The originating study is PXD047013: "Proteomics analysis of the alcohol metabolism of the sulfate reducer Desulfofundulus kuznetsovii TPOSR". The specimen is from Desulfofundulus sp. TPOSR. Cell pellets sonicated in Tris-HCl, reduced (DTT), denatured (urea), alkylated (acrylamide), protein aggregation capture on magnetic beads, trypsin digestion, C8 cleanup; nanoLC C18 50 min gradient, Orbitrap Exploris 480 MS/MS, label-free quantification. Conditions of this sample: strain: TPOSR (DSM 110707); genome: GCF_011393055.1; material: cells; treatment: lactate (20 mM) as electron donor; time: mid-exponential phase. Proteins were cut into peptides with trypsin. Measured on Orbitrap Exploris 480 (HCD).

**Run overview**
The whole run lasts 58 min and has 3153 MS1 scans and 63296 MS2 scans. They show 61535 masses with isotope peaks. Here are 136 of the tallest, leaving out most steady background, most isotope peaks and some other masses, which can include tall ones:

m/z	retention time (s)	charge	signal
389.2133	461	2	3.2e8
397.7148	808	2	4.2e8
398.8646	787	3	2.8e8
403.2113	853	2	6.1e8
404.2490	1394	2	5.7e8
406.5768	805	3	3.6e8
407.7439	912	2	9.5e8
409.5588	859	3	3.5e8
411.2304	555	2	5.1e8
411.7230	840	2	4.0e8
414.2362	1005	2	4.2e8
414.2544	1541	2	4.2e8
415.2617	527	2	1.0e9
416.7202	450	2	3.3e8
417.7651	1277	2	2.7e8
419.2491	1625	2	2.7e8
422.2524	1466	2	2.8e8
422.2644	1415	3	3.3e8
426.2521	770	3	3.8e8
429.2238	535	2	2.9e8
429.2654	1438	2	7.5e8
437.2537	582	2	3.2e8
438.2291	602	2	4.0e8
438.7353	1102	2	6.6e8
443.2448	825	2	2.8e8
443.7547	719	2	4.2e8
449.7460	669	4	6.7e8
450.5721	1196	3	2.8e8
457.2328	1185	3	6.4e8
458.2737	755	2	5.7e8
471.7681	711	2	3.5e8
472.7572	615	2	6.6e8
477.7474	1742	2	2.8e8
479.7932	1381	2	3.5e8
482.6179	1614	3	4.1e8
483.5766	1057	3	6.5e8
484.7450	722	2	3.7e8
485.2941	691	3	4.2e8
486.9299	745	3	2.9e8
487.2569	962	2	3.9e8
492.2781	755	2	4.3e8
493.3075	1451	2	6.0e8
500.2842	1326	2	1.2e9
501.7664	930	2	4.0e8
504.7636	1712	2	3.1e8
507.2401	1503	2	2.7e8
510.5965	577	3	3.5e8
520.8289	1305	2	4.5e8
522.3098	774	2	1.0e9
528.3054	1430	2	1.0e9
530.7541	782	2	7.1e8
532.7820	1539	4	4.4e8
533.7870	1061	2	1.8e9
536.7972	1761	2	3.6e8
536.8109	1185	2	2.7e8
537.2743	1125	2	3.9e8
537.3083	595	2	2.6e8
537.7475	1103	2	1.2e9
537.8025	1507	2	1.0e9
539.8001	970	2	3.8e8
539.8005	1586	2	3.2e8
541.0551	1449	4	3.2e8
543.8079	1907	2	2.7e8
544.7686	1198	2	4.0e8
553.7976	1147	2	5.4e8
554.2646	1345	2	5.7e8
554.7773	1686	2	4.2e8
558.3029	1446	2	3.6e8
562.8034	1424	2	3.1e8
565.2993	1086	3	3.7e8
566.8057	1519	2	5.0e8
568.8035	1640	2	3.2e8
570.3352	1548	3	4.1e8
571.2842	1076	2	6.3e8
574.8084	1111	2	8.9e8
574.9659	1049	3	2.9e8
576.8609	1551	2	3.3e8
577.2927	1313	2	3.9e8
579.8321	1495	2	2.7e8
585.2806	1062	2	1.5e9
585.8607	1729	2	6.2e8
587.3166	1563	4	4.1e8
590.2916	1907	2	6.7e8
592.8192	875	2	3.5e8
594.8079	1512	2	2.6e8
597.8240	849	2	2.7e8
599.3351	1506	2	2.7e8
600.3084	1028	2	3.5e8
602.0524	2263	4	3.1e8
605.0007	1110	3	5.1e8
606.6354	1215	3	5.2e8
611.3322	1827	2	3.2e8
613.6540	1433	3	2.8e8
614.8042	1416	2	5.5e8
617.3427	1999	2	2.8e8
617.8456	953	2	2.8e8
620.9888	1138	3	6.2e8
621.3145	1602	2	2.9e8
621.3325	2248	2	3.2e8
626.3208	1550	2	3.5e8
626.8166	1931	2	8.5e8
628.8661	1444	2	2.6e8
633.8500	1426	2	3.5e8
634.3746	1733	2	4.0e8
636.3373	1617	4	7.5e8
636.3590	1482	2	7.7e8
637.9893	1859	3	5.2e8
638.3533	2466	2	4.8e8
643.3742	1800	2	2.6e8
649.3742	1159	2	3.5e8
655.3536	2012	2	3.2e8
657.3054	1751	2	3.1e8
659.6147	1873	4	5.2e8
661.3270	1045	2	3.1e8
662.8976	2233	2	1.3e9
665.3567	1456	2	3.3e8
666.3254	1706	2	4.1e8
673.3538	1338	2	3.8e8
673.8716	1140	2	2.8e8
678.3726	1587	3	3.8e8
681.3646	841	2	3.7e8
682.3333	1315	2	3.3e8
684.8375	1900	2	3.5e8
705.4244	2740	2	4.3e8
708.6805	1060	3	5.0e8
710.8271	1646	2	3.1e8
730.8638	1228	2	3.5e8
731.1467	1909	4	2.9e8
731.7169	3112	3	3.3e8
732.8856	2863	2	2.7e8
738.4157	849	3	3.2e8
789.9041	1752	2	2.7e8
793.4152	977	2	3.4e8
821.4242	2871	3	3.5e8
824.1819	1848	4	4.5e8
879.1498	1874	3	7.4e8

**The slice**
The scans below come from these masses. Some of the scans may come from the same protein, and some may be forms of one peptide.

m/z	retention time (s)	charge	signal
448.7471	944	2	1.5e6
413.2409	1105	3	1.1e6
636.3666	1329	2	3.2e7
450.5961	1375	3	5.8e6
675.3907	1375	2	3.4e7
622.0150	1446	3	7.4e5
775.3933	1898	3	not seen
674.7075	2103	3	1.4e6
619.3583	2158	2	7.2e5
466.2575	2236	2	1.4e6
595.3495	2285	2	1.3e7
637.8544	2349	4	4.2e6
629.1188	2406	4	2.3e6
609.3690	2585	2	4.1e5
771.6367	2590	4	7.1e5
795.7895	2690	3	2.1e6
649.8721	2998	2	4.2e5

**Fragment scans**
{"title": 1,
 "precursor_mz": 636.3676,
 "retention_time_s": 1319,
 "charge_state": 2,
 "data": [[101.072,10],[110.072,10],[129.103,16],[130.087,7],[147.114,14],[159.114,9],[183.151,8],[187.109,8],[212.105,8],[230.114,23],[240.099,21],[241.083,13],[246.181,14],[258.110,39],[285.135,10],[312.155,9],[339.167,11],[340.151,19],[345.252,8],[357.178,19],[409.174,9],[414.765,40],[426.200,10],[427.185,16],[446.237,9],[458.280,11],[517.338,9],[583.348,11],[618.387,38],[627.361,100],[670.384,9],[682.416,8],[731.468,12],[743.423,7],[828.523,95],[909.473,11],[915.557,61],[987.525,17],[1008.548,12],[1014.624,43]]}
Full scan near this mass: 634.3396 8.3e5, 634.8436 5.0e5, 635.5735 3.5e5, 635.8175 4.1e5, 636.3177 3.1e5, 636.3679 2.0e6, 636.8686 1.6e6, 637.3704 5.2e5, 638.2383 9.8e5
Assignment: QEVSPLTTAVVK (50%); or QEVSPITTAVVK (50%)
Source protein: D-3-phosphoglycerate dehydrogenase (SAMN02745219_03140, A0A1M6LFM6, Desulfofundulus thermosubterraneus)
Matched peaks (first sequence): 627.36 prec-H2O++ | 828.52 y8 | 915.56 y9 | 1014.62 y10 | 414.77 y8++ | 258.11 b2 | 618.39 y6 | 230.11 a2 | 240.10 b2-H2O | 340.15 b3-NH3 | 357.18 b3 | 427.19 b4-NH3 | 129.10 y1-H2O | 147.11 y1 | 246.18 y2 | 241.08 b2-NH3 | 1008.55 b10-H2O | 731.47 y7 | 458.28 y9++ | 339.17 b3-H2O | 583.35 PLTTAV internal | 909.47 b9-H2O | 426.20 b4-H2O | 101.07 a1 | 159.11 VS-CO internal | 517.34 y5 | 187.11 VS internal | 345.25 y3 | 130.09 y1-NH3

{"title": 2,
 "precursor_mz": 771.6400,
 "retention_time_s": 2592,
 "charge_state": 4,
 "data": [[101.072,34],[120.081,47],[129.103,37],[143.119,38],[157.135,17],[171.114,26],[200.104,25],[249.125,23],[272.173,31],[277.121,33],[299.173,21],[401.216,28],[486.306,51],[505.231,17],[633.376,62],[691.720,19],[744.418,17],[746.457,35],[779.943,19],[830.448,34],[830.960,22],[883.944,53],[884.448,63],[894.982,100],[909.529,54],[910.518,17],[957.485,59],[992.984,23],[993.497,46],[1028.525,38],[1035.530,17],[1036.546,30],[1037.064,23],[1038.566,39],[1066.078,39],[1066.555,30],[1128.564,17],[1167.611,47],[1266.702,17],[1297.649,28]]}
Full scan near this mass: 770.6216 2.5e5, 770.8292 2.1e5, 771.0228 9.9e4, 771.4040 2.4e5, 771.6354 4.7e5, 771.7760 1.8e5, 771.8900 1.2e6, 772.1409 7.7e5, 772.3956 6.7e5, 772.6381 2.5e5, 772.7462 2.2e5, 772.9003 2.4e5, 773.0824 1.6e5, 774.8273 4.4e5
Assignment: AVQTAQTEAQAAFGNAQVYVEKYVDEPR (90%)
Source protein: Biotin carboxylase (SAMN02745219_01776, A0A1M6GLE0, Desulfofundulus thermosubterraneus)
Matched peaks: 884.45 y15++ isotope | 957.49 y16++ | 883.94 y15++ | 120.08 Imm-F | 1028.53 y18++ | 143.12 a2 | 101.07 Imm-Q | 272.17 y2 | 401.22 y3 | 1297.65 y10 | 171.11 b2 | 992.98 y17++ | 299.17 b3 | 1035.53 y8

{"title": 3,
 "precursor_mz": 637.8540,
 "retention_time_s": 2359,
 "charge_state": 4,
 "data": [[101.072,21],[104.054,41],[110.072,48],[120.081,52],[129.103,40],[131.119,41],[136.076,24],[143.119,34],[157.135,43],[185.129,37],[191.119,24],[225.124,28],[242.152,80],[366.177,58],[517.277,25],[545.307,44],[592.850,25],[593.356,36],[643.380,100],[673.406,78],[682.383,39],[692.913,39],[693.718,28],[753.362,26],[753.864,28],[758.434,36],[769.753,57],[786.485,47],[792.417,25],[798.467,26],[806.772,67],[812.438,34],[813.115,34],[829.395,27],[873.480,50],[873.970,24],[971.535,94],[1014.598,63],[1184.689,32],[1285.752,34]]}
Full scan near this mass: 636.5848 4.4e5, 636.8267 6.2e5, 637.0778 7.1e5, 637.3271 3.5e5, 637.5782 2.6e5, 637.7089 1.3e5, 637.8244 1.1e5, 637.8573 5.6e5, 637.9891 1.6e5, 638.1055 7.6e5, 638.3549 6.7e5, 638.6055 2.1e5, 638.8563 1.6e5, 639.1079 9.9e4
Assignment: IQVEHPVTEMVTGIDLIKEQIR (99%)
Source protein: Biotin carboxylase (SAMN02745219_01776, A0A1M6GLE0, Desulfofundulus thermosubterraneus)
Matched peaks: 643.38 y11++ | 971.54 y17++ | 242.15 b2 | 673.41 y5 | 1014.60 y8 | 366.18 VEH internal | 769.75 y20+++ | 873.48 y15++ | 110.07 Imm-H | 786.49 y6 | 545.31 y4 | 104.05 Imm-M | 692.91 y12++ | 593.36 y10++ isotope | 758.43 y13++ | 1285.75 y11 | 812.44 y21+++ | 225.12 b2-NH3 | 693.72 y18+++ | 592.85 y10++ | 517.28 b9++ | 101.07 Imm-Q

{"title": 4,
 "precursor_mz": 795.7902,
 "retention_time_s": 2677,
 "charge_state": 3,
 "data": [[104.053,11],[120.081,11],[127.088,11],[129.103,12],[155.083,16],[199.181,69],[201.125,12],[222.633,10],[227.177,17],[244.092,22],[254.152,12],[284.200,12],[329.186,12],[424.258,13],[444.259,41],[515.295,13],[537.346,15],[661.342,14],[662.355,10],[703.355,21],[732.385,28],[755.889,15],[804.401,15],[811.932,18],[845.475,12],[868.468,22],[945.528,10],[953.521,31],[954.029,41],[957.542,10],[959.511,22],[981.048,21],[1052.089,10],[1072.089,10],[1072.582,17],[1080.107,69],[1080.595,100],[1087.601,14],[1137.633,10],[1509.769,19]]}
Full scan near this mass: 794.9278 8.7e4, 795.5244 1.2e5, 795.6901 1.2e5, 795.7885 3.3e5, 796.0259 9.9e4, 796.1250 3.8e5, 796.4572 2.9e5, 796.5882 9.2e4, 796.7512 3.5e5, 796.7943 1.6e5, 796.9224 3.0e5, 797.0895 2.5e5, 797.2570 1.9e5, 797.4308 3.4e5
Assignment: IIGPVGLLIGEHNINIAAMQVGR (99%)
Source protein: D-3-phosphoglycerate dehydrogenase (SAMN02745219_03140, A0A1M6LFM6, Desulfofundulus thermosubterraneus)
Matched peaks: 199.18 a2 | 1080.11 y21++ | 954.03 y18++ isotope | 953.52 y18++ | 732.39 y7 | 868.47 y16++ | 959.51 y9 | 1509.77 y14 | 811.93 y15++ | 227.18 b2 | 1072.58 y10 | 155.08 GP internal | 537.35 b6 | 661.34 y6 | 845.48 y8 | 284.20 b3 | 254.15 GPV internal | 127.09 GP-CO internal | 104.05 Imm-M | 662.36 y12++

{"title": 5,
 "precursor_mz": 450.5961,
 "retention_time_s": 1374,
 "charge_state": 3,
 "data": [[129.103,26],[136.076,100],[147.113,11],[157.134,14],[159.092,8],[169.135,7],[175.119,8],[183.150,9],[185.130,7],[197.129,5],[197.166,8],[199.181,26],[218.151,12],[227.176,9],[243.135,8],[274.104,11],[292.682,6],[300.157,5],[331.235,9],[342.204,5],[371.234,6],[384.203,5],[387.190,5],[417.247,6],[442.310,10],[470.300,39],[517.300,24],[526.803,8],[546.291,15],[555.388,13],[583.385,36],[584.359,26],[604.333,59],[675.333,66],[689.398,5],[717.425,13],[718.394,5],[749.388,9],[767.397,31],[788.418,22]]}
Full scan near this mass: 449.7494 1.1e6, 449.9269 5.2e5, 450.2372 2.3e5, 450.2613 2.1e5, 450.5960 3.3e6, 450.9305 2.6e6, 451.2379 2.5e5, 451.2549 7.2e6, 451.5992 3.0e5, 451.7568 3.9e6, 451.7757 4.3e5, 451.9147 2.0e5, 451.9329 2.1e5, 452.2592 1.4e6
Assignment: KIEVIYSGELAK (99%)
Source protein: D-3-phosphoglycerate dehydrogenase (SAMN02745219_03140, A0A1M6LFM6, Desulfofundulus thermosubterraneus)
Matched peaks: 136.08 Imm-Y | 604.33 y6 | 470.30 b4 | 583.39 b5 | 767.40 y7 | 129.10 y1-H2O | 517.30 y5 | 546.29 y10-NH3++ | 157.13 LA-CO internal | 555.39 a5 | 218.15 y2 | 147.11 y1 | 274.10 SGE internal | 749.39 y7-H2O | 331.24 y3 | 243.14 IE internal | 185.13 LA internal | 417.25 b7++ | 371.23 b3 | 300.16 GEL internal | 384.20 y7++ | 387.19 SGEL internal | 342.20 IEV internal

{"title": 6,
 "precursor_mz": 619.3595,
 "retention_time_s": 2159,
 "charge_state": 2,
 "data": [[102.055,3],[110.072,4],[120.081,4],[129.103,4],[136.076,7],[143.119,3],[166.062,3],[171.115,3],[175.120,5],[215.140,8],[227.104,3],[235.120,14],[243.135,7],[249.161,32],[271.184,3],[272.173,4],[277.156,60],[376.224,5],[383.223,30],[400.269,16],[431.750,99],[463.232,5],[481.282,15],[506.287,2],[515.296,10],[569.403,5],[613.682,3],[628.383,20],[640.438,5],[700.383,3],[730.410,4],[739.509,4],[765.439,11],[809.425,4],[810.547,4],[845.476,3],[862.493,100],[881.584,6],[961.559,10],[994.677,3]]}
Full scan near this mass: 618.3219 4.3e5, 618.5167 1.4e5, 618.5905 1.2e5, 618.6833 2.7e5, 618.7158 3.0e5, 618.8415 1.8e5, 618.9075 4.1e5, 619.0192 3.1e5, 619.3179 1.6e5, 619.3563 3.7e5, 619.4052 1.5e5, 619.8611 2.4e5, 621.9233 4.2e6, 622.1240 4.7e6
Assignment: LYVPHIDKPR (99%)
Source protein: D-3-phosphoglycerate dehydrogenase (SAMN02745219_03140, A0A1M6LFM6, Desulfofundulus thermosubterraneus)
Matched peaks: 862.49 y7 | 431.75 y7++ | 277.16 b2 | 249.16 a2 | 383.22 y6++ | 628.38 y5 | 400.27 y3 | 481.28 y8++ | 235.12 PH internal | 765.44 y6 | 515.30 y4 | 961.56 y8 | 136.08 Imm-Y | 175.12 y1 | 463.23 PHID internal | 376.22 b3 | 272.17 y2 | 110.07 Imm-H

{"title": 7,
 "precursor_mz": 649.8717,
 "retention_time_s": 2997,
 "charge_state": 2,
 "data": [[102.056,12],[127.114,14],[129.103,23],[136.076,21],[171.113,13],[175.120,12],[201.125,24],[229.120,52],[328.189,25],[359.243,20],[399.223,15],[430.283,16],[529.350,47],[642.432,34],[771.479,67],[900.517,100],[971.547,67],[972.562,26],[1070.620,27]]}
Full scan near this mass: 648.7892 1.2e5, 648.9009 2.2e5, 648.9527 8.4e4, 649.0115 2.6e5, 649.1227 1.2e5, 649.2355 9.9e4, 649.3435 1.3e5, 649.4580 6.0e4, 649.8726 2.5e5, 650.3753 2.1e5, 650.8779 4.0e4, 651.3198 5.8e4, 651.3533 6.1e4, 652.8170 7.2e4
Assignment: LDVAEEIVAALR (99%)
Source protein: D-3-phosphoglycerate dehydrogenase (SAMN02745219_03140, A0A1M6LFM6, Desulfofundulus thermosubterraneus)
Matched peaks: 900.52 y8 | 771.48 y7 | 971.55 y9 | 229.12 b2 | 529.35 y5 | 642.43 y6 | 1070.62 y10 | 328.19 b3 | 201.13 a2 | 359.24 y3 | 430.28 y4 | 399.22 b4 | 171.11 VA internal | 102.06 Imm-E | 175.12 y1

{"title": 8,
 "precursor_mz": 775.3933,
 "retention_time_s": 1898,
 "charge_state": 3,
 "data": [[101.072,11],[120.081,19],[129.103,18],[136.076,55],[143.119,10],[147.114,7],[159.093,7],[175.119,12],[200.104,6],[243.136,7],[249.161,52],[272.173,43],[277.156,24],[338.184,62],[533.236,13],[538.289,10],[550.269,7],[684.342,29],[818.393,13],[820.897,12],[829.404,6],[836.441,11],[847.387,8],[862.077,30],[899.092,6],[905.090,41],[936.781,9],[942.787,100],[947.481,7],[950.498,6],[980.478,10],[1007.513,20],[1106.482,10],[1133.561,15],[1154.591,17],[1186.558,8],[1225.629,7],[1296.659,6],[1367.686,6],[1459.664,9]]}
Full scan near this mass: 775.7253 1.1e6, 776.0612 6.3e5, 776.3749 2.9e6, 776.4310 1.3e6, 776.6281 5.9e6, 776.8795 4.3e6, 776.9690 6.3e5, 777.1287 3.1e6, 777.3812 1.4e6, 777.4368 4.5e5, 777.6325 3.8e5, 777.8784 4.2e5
Assignment: AVQTAQTEAQAAFGNAQVYVEK (90%)
Source protein: Biotin carboxylase (SAMN02745219_01776, A0A1M6GLE0, Desulfofundulus thermosubterraneus)
Matched peaks: 136.08 Imm-Y | 1007.51 y9 | 120.08 Imm-F | 129.10 y1-H2O | 1154.59 y10 | 836.44 y7 | 101.07 Imm-Q | 538.29 y4 | 143.12 a2 | 147.11 y1 | 1225.63 y11 | 950.50 y8 | 829.40 b8 | 1296.66 y12

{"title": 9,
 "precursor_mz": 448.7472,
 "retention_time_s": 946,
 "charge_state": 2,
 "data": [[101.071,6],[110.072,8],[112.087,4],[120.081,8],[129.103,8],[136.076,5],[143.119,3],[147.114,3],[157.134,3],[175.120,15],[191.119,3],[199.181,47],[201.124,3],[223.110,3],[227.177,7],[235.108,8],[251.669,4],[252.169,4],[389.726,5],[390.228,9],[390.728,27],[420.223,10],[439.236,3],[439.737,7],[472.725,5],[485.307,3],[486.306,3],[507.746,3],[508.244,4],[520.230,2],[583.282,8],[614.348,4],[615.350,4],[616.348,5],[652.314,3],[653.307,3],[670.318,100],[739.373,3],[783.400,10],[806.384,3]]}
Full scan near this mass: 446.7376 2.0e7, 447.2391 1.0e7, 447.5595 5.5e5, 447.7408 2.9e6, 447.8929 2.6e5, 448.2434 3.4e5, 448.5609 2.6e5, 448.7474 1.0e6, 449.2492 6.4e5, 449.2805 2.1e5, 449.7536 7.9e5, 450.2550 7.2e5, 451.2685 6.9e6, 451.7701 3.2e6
Assignment: LISYTGSR (99%)
Source protein: DNA polymerase III subunit delta (SAMN02745219_00094, A0A1M6AC07, Desulfofundulus thermosubterraneus)
Matched peaks: 670.32 y6 | 199.18 a2 | 175.12 y1 | 420.22 y4 | 783.40 y7 | 583.28 y5 | 227.18 b2 | 439.74 prec-H2O++ | 136.08 Imm-Y | 112.09 Imm-R-NH3 | 201.12 IS internal | 652.31 y6-H2O

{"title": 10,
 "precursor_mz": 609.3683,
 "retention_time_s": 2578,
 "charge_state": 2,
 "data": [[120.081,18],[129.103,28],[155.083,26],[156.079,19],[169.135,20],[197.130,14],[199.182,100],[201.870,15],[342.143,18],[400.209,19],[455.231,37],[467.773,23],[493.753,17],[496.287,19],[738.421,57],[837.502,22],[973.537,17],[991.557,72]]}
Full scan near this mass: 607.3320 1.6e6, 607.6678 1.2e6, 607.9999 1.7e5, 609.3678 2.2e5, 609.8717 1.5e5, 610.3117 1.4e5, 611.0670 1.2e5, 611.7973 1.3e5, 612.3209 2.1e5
Assignment: IIGPVGLLIGEH (99%)
Source protein: D-3-phosphoglycerate dehydrogenase (SAMN02745219_03140, A0A1M6LFM6, Desulfofundulus thermosubterraneus)
Matched peaks: 199.18 a2 | 991.56 y10 | 738.42 y7 | 455.23 y4 | 155.08 GP internal | 467.77 y9++ | 837.50 y8 | 169.14 PV-CO internal | 156.08 y1 | 496.29 y10++ | 342.14 y3 | 973.54 y10-H2O | 197.13 PV internal

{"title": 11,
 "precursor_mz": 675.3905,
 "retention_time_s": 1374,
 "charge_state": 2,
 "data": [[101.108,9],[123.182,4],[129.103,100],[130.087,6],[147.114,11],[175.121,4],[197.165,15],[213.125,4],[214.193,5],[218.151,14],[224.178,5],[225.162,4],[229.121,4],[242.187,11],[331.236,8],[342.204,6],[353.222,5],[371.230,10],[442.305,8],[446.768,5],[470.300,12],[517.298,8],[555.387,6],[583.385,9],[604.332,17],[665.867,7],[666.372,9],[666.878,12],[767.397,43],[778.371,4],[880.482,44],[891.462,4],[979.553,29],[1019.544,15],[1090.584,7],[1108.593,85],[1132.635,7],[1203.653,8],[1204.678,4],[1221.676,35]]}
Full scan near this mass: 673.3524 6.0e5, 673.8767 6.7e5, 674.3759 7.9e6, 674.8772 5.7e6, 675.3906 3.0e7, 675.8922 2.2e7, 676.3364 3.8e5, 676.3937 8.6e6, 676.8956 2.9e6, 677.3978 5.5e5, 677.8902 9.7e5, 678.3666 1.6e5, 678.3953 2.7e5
Same neutral mass as scan 5, at another charge and at about the same time. Shared peaks include that scan's b4, b5, y1, y2, y3, y5, y6 and y7.
Assignment: KIEVIYSGELAK (99%)
Source protein: D-3-phosphoglycerate dehydrogenase (SAMN02745219_03140, A0A1M6LFM6, Desulfofundulus thermosubterraneus)
Matched peaks: 129.10 y1-H2O | 1108.59 y10 | 880.48 y8 | 767.40 y7 | 1221.68 y11 | 979.55 y9 | 604.33 y6 | 1019.54 b9 | 218.15 y2 | 470.30 b4 | 666.88 prec-NH3++ | 147.11 y1 | 242.19 b2 | 371.23 b3 | 583.39 b5 | 101.11 a1 | 331.24 y3 | 442.31 a4 | 517.30 y5 | 1090.58 y10-H2O | 1132.64 b10 | 555.39 a5 | 342.20 IEV internal | 130.09 y1-NH3 | 214.19 a2 | 353.22 b3-H2O | 224.18 b2-H2O | 225.16 b2-NH3 | 229.12 EV internal

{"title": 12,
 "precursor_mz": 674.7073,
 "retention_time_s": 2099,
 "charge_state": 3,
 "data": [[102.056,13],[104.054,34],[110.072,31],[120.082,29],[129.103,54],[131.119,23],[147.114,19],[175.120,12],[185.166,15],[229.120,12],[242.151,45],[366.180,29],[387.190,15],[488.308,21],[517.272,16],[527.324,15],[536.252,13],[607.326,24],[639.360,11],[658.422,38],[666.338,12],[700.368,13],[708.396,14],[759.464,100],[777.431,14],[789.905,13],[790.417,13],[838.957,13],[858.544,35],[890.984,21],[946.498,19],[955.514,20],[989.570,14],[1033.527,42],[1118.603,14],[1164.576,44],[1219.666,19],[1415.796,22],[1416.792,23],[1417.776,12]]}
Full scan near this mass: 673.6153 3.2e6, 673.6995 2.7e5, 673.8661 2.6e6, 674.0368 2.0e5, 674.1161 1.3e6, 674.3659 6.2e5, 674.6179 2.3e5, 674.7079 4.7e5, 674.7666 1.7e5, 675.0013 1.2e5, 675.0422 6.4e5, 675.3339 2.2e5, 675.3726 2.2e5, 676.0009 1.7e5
Compared with scan 3, the neutral mass is about 526.29 Da lighter. Recurring here: scan 3's b2 and b9++. Moved by the same mass, divided by the ion's charge: scan 3's y5 to 147.11 (y1 here), y8 to 488.31 (y4 here), y11 to 759.46 (y7 here), y17++ to 708.40 (y13++ here).
Assignment: IQVEHPVTEMVTGIDLIK (99%)
Source protein: Biotin carboxylase (SAMN02745219_01776, A0A1M6GLE0, Desulfofundulus thermosubterraneus)
Matched peaks: 759.46 y7 | 129.10 y1-H2O | 242.15 b2 | 1164.58 b10 | 1033.53 b9 | 658.42 y6 | 858.54 y8 | 104.05 Imm-M | 110.07 Imm-H | 366.18 VEH internal | 607.33 b5 | 1416.79 y13 isotope | 1415.80 y13 | 488.31 y4 | 890.98 y16++ | 147.11 y1 | 946.50 y17-NH3++ | 1219.67 y11 | 517.27 b9++ | 387.19 TGID internal | 989.57 y9 | 1118.60 y10 | 708.40 y13++ | 102.06 Imm-E | 229.12 VE internal

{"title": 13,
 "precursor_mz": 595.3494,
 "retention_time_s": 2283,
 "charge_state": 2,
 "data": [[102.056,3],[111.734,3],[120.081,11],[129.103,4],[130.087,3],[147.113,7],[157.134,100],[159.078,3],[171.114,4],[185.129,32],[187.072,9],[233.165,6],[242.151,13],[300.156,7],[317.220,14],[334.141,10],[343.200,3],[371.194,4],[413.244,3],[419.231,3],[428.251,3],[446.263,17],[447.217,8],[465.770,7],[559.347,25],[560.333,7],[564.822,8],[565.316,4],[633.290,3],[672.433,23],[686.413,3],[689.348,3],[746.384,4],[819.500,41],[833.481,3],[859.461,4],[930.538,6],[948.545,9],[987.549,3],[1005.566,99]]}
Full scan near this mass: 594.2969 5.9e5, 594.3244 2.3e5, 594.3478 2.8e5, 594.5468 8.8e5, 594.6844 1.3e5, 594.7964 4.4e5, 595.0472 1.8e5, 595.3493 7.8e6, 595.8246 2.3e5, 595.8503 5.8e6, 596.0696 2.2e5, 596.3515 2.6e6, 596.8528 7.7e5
Assignment: ALGEFIIEGIK (99%)
Source protein: Biotin carboxylase (SAMN02745219_01776, A0A1M6GLE0, Desulfofundulus thermosubterraneus)
Matched peaks: 157.13 a2 | 1005.57 y9 | 819.50 y7 | 185.13 b2 | 559.35 y5 | 672.43 y6 | 446.26 y4 | 317.22 y3 | 242.15 b3 | 120.08 Imm-F | 334.14 GEF internal | 948.55 y8 | 187.07 GE internal | 300.16 LGE internal | 465.77 y8-H2O++ | 147.11 y1 | 930.54 y8-H2O | 129.10 y1-H2O | 371.19 b4 | 171.11 LG internal | 343.20 a4 | 987.55 y9-H2O | 130.09 y1-NH3 | 413.24 IIEG internal | 159.08 GE-CO internal | 428.25 y4-H2O | 102.06 Imm-E

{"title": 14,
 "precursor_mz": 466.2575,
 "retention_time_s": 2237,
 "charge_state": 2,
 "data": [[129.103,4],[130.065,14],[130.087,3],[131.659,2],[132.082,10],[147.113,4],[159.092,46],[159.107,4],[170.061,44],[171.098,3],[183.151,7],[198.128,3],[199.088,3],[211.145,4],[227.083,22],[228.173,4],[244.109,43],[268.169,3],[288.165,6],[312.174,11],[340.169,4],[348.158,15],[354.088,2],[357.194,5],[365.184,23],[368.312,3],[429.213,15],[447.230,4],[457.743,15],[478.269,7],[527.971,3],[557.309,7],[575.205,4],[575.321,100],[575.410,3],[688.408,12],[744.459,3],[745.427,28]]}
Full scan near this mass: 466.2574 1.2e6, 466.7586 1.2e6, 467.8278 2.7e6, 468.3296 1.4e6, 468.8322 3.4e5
Assignment: unknown

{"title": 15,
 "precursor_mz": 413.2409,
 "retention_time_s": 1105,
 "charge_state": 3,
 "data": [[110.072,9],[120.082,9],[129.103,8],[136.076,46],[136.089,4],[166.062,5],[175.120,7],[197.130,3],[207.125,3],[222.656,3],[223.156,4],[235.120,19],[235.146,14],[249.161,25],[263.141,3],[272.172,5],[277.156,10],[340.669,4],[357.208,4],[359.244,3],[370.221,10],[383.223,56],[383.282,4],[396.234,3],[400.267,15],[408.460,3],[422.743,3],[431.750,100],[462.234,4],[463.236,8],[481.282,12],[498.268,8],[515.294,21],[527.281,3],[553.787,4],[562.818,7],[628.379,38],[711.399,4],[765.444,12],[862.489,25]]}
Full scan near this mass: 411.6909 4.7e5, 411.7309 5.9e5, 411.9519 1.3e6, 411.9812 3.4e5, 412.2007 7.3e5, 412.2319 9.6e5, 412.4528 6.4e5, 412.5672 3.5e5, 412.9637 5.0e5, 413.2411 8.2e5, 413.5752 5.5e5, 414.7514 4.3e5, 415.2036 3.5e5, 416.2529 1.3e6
Same neutral mass as scan 6, at another charge, but 18 min earlier. Shared peaks include scan 6's y3, y4, y5, y6, y6++, y7, y7++ and y8++.
Assignment: LYVPHIDKPR (99%)
Source protein: D-3-phosphoglycerate dehydrogenase (SAMN02745219_03140, A0A1M6LFM6, Desulfofundulus thermosubterraneus)
Matched peaks: 431.75 y7++ | 383.22 y6++ | 136.08 Imm-Y | 628.38 y5 | 862.49 y7 | 249.16 a2 | 515.29 y4 | 235.12 PH internal | 400.27 y3 | 235.15 YV-CO internal | 765.44 y6 | 481.28 y8++ | 277.16 b2 | 110.07 Imm-H | 498.27 y4-NH3 | 175.12 y1 | 562.82 y9++ | 272.17 y2 | 207.13 PH-CO internal | 197.13 VP internal | 263.14 YV internal | 422.74 y7-H2O++

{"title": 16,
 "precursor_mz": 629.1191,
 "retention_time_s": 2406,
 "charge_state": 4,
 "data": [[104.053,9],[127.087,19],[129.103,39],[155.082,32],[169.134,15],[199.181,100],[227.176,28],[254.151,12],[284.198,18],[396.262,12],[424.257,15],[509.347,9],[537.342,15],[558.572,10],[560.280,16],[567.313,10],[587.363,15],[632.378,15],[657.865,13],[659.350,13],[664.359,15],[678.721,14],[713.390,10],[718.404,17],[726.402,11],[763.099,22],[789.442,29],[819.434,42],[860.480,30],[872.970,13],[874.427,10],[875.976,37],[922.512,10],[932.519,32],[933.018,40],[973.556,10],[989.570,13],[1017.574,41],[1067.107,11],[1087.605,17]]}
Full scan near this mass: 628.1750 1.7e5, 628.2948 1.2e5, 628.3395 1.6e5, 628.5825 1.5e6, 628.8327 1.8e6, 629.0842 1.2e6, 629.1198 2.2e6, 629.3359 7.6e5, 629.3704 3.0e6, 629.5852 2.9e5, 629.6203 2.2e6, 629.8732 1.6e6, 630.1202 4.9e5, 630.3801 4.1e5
Against scan 4, this peptide measures about 128.10 Da heavier. The peaks in common include scan 4's b2, b3 and b6. Moved by the same mass, divided by the ion's charge: that scan's y6 to 789.44 (y7 here), y7 to 860.48 (y8 here), y9 to 1087.61 (y10 here), y12++ to 726.40 (y13++ here), y15++ to 875.98 (y16++ here).
Assignment: IIGPVGLLIGEHNINIAAMQVGRK (99%)
Source protein: D-3-phosphoglycerate dehydrogenase (SAMN02745219_03140, A0A1M6LFM6, Desulfofundulus thermosubterraneus)
Matched peaks: 199.18 a2 | 819.43 y15++ | 1017.57 y19++ | 933.02 y17++ isotope | 129.10 y1-H2O | 875.98 y16++ | 932.52 y17++ | 155.08 GP internal | 860.48 y8 | 789.44 y7 | 227.18 b2 | 763.10 y22+++ | 127.09 GP-CO internal | 284.20 b3 | 1087.61 y10 | 718.40 y6 | 537.34 b6 | 587.36 y5 | 678.72 y19+++ | 254.15 GPV internal | 726.40 y13++ | 1067.11 y20++ | 104.05 Imm-M | 509.35 a6

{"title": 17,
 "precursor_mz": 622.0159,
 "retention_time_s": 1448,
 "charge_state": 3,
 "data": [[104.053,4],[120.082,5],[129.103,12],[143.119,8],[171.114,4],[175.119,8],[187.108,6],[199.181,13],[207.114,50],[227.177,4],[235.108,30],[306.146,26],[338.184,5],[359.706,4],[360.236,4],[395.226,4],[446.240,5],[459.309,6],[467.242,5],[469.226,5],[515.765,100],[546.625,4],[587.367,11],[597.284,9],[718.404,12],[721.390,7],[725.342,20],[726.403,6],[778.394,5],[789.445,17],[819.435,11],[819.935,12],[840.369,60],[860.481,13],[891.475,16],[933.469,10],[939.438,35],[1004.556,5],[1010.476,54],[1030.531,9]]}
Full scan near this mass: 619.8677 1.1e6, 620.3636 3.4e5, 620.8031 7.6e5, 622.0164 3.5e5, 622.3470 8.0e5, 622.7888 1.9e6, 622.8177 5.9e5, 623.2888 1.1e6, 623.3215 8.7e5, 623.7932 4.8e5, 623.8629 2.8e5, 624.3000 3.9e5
Against scan 16, the neutral mass is about 649.42 Da lighter. Shared peaks include scan 16's b2, y5, y6, y7, y8, y13++ and y15++. Shifted by that mass, divided by the ion's charge: scan 16's y22+++ to 546.63 (y15+++ here).
Assignment: LIGEHNINIAAMQVGRK (99%)
Source protein: D-3-phosphoglycerate dehydrogenase (SAMN02745219_03140, A0A1M6LFM6, Desulfofundulus thermosubterraneus)
Matched peaks: 789.45 y7 | 891.48 b8 | 860.48 y8 | 199.18 a2 | 819.94 y15++ isotope | 129.10 y1-H2O | 718.40 y6 | 587.37 y5 | 819.44 y15++ | 459.31 y4 | 726.40 y13++ | 446.24 b8++ | 1004.56 b9 | 104.05 Imm-M | 360.24 y3 | 395.23 y7++ | 359.71 y6++ | 546.63 y15+++ | 227.18 b2

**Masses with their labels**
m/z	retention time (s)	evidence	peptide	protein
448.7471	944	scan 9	LISYTGSR	DNA polymerase III subunit delta (A0A1M6AC07)
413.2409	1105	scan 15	LYVPHIDKPR	D-3-phosphoglycerate dehydrogenase (A0A1M6LFM6)
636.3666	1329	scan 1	QEVSPLTTAVVK (I or L uncertain)	D-3-phosphoglycerate dehydrogenase (A0A1M6LFM6)
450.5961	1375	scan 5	KIEVIYSGELAK	D-3-phosphoglycerate dehydrogenase (A0A1M6LFM6)
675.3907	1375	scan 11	KIEVIYSGELAK	D-3-phosphoglycerate dehydrogenase (A0A1M6LFM6)
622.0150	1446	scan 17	LIGEHNINIAAMQVGRK	D-3-phosphoglycerate dehydrogenase (A0A1M6LFM6)
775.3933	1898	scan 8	AVQTAQTEAQAAFGNAQVYVEK	Biotin carboxylase (A0A1M6GLE0)
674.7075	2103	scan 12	IQVEHPVTEMVTGIDLIK	Biotin carboxylase (A0A1M6GLE0)
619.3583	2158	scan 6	LYVPHIDKPR	D-3-phosphoglycerate dehydrogenase (A0A1M6LFM6)
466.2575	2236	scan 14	unassigned	-
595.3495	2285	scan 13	ALGEFIIEGIK	Biotin carboxylase (A0A1M6GLE0)
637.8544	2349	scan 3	IQVEHPVTEMVTGIDLIKEQIR	Biotin carboxylase (A0A1M6GLE0)
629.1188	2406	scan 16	IIGPVGLLIGEHNINIAAMQVGRK	D-3-phosphoglycerate dehydrogenase (A0A1M6LFM6)
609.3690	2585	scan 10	IIGPVGLLIGEH	D-3-phosphoglycerate dehydrogenase (A0A1M6LFM6)
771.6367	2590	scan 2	AVQTAQTEAQAAFGNAQVYVEKYVDEPR	Biotin carboxylase (A0A1M6GLE0)
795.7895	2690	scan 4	IIGPVGLLIGEHNINIAAMQVGR	D-3-phosphoglycerate dehydrogenase (A0A1M6LFM6)
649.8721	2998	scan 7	LDVAEEIVAALR	D-3-phosphoglycerate dehydrogenase (A0A1M6LFM6)

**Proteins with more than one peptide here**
- Scans 1, 4, 5, 6, 7, 10, 11, 15, 16 and 17: 8 peptides of D-3-phosphoglycerate dehydrogenase (SAMN02745219_03140, A0A1M6LFM6, Desulfofundulus thermosubterraneus). These scans cover residues 293-304, 349-372 and 456-489 of its 527 residues.
- Scans 2, 3, 8, 12 and 13: 5 peptides of Biotin carboxylase (SAMN02745219_01776, A0A1M6GLE0, Desulfofundulus thermosubterraneus). These scans cover residues 180-207, 293-314 and 406-416 of its 448 residues.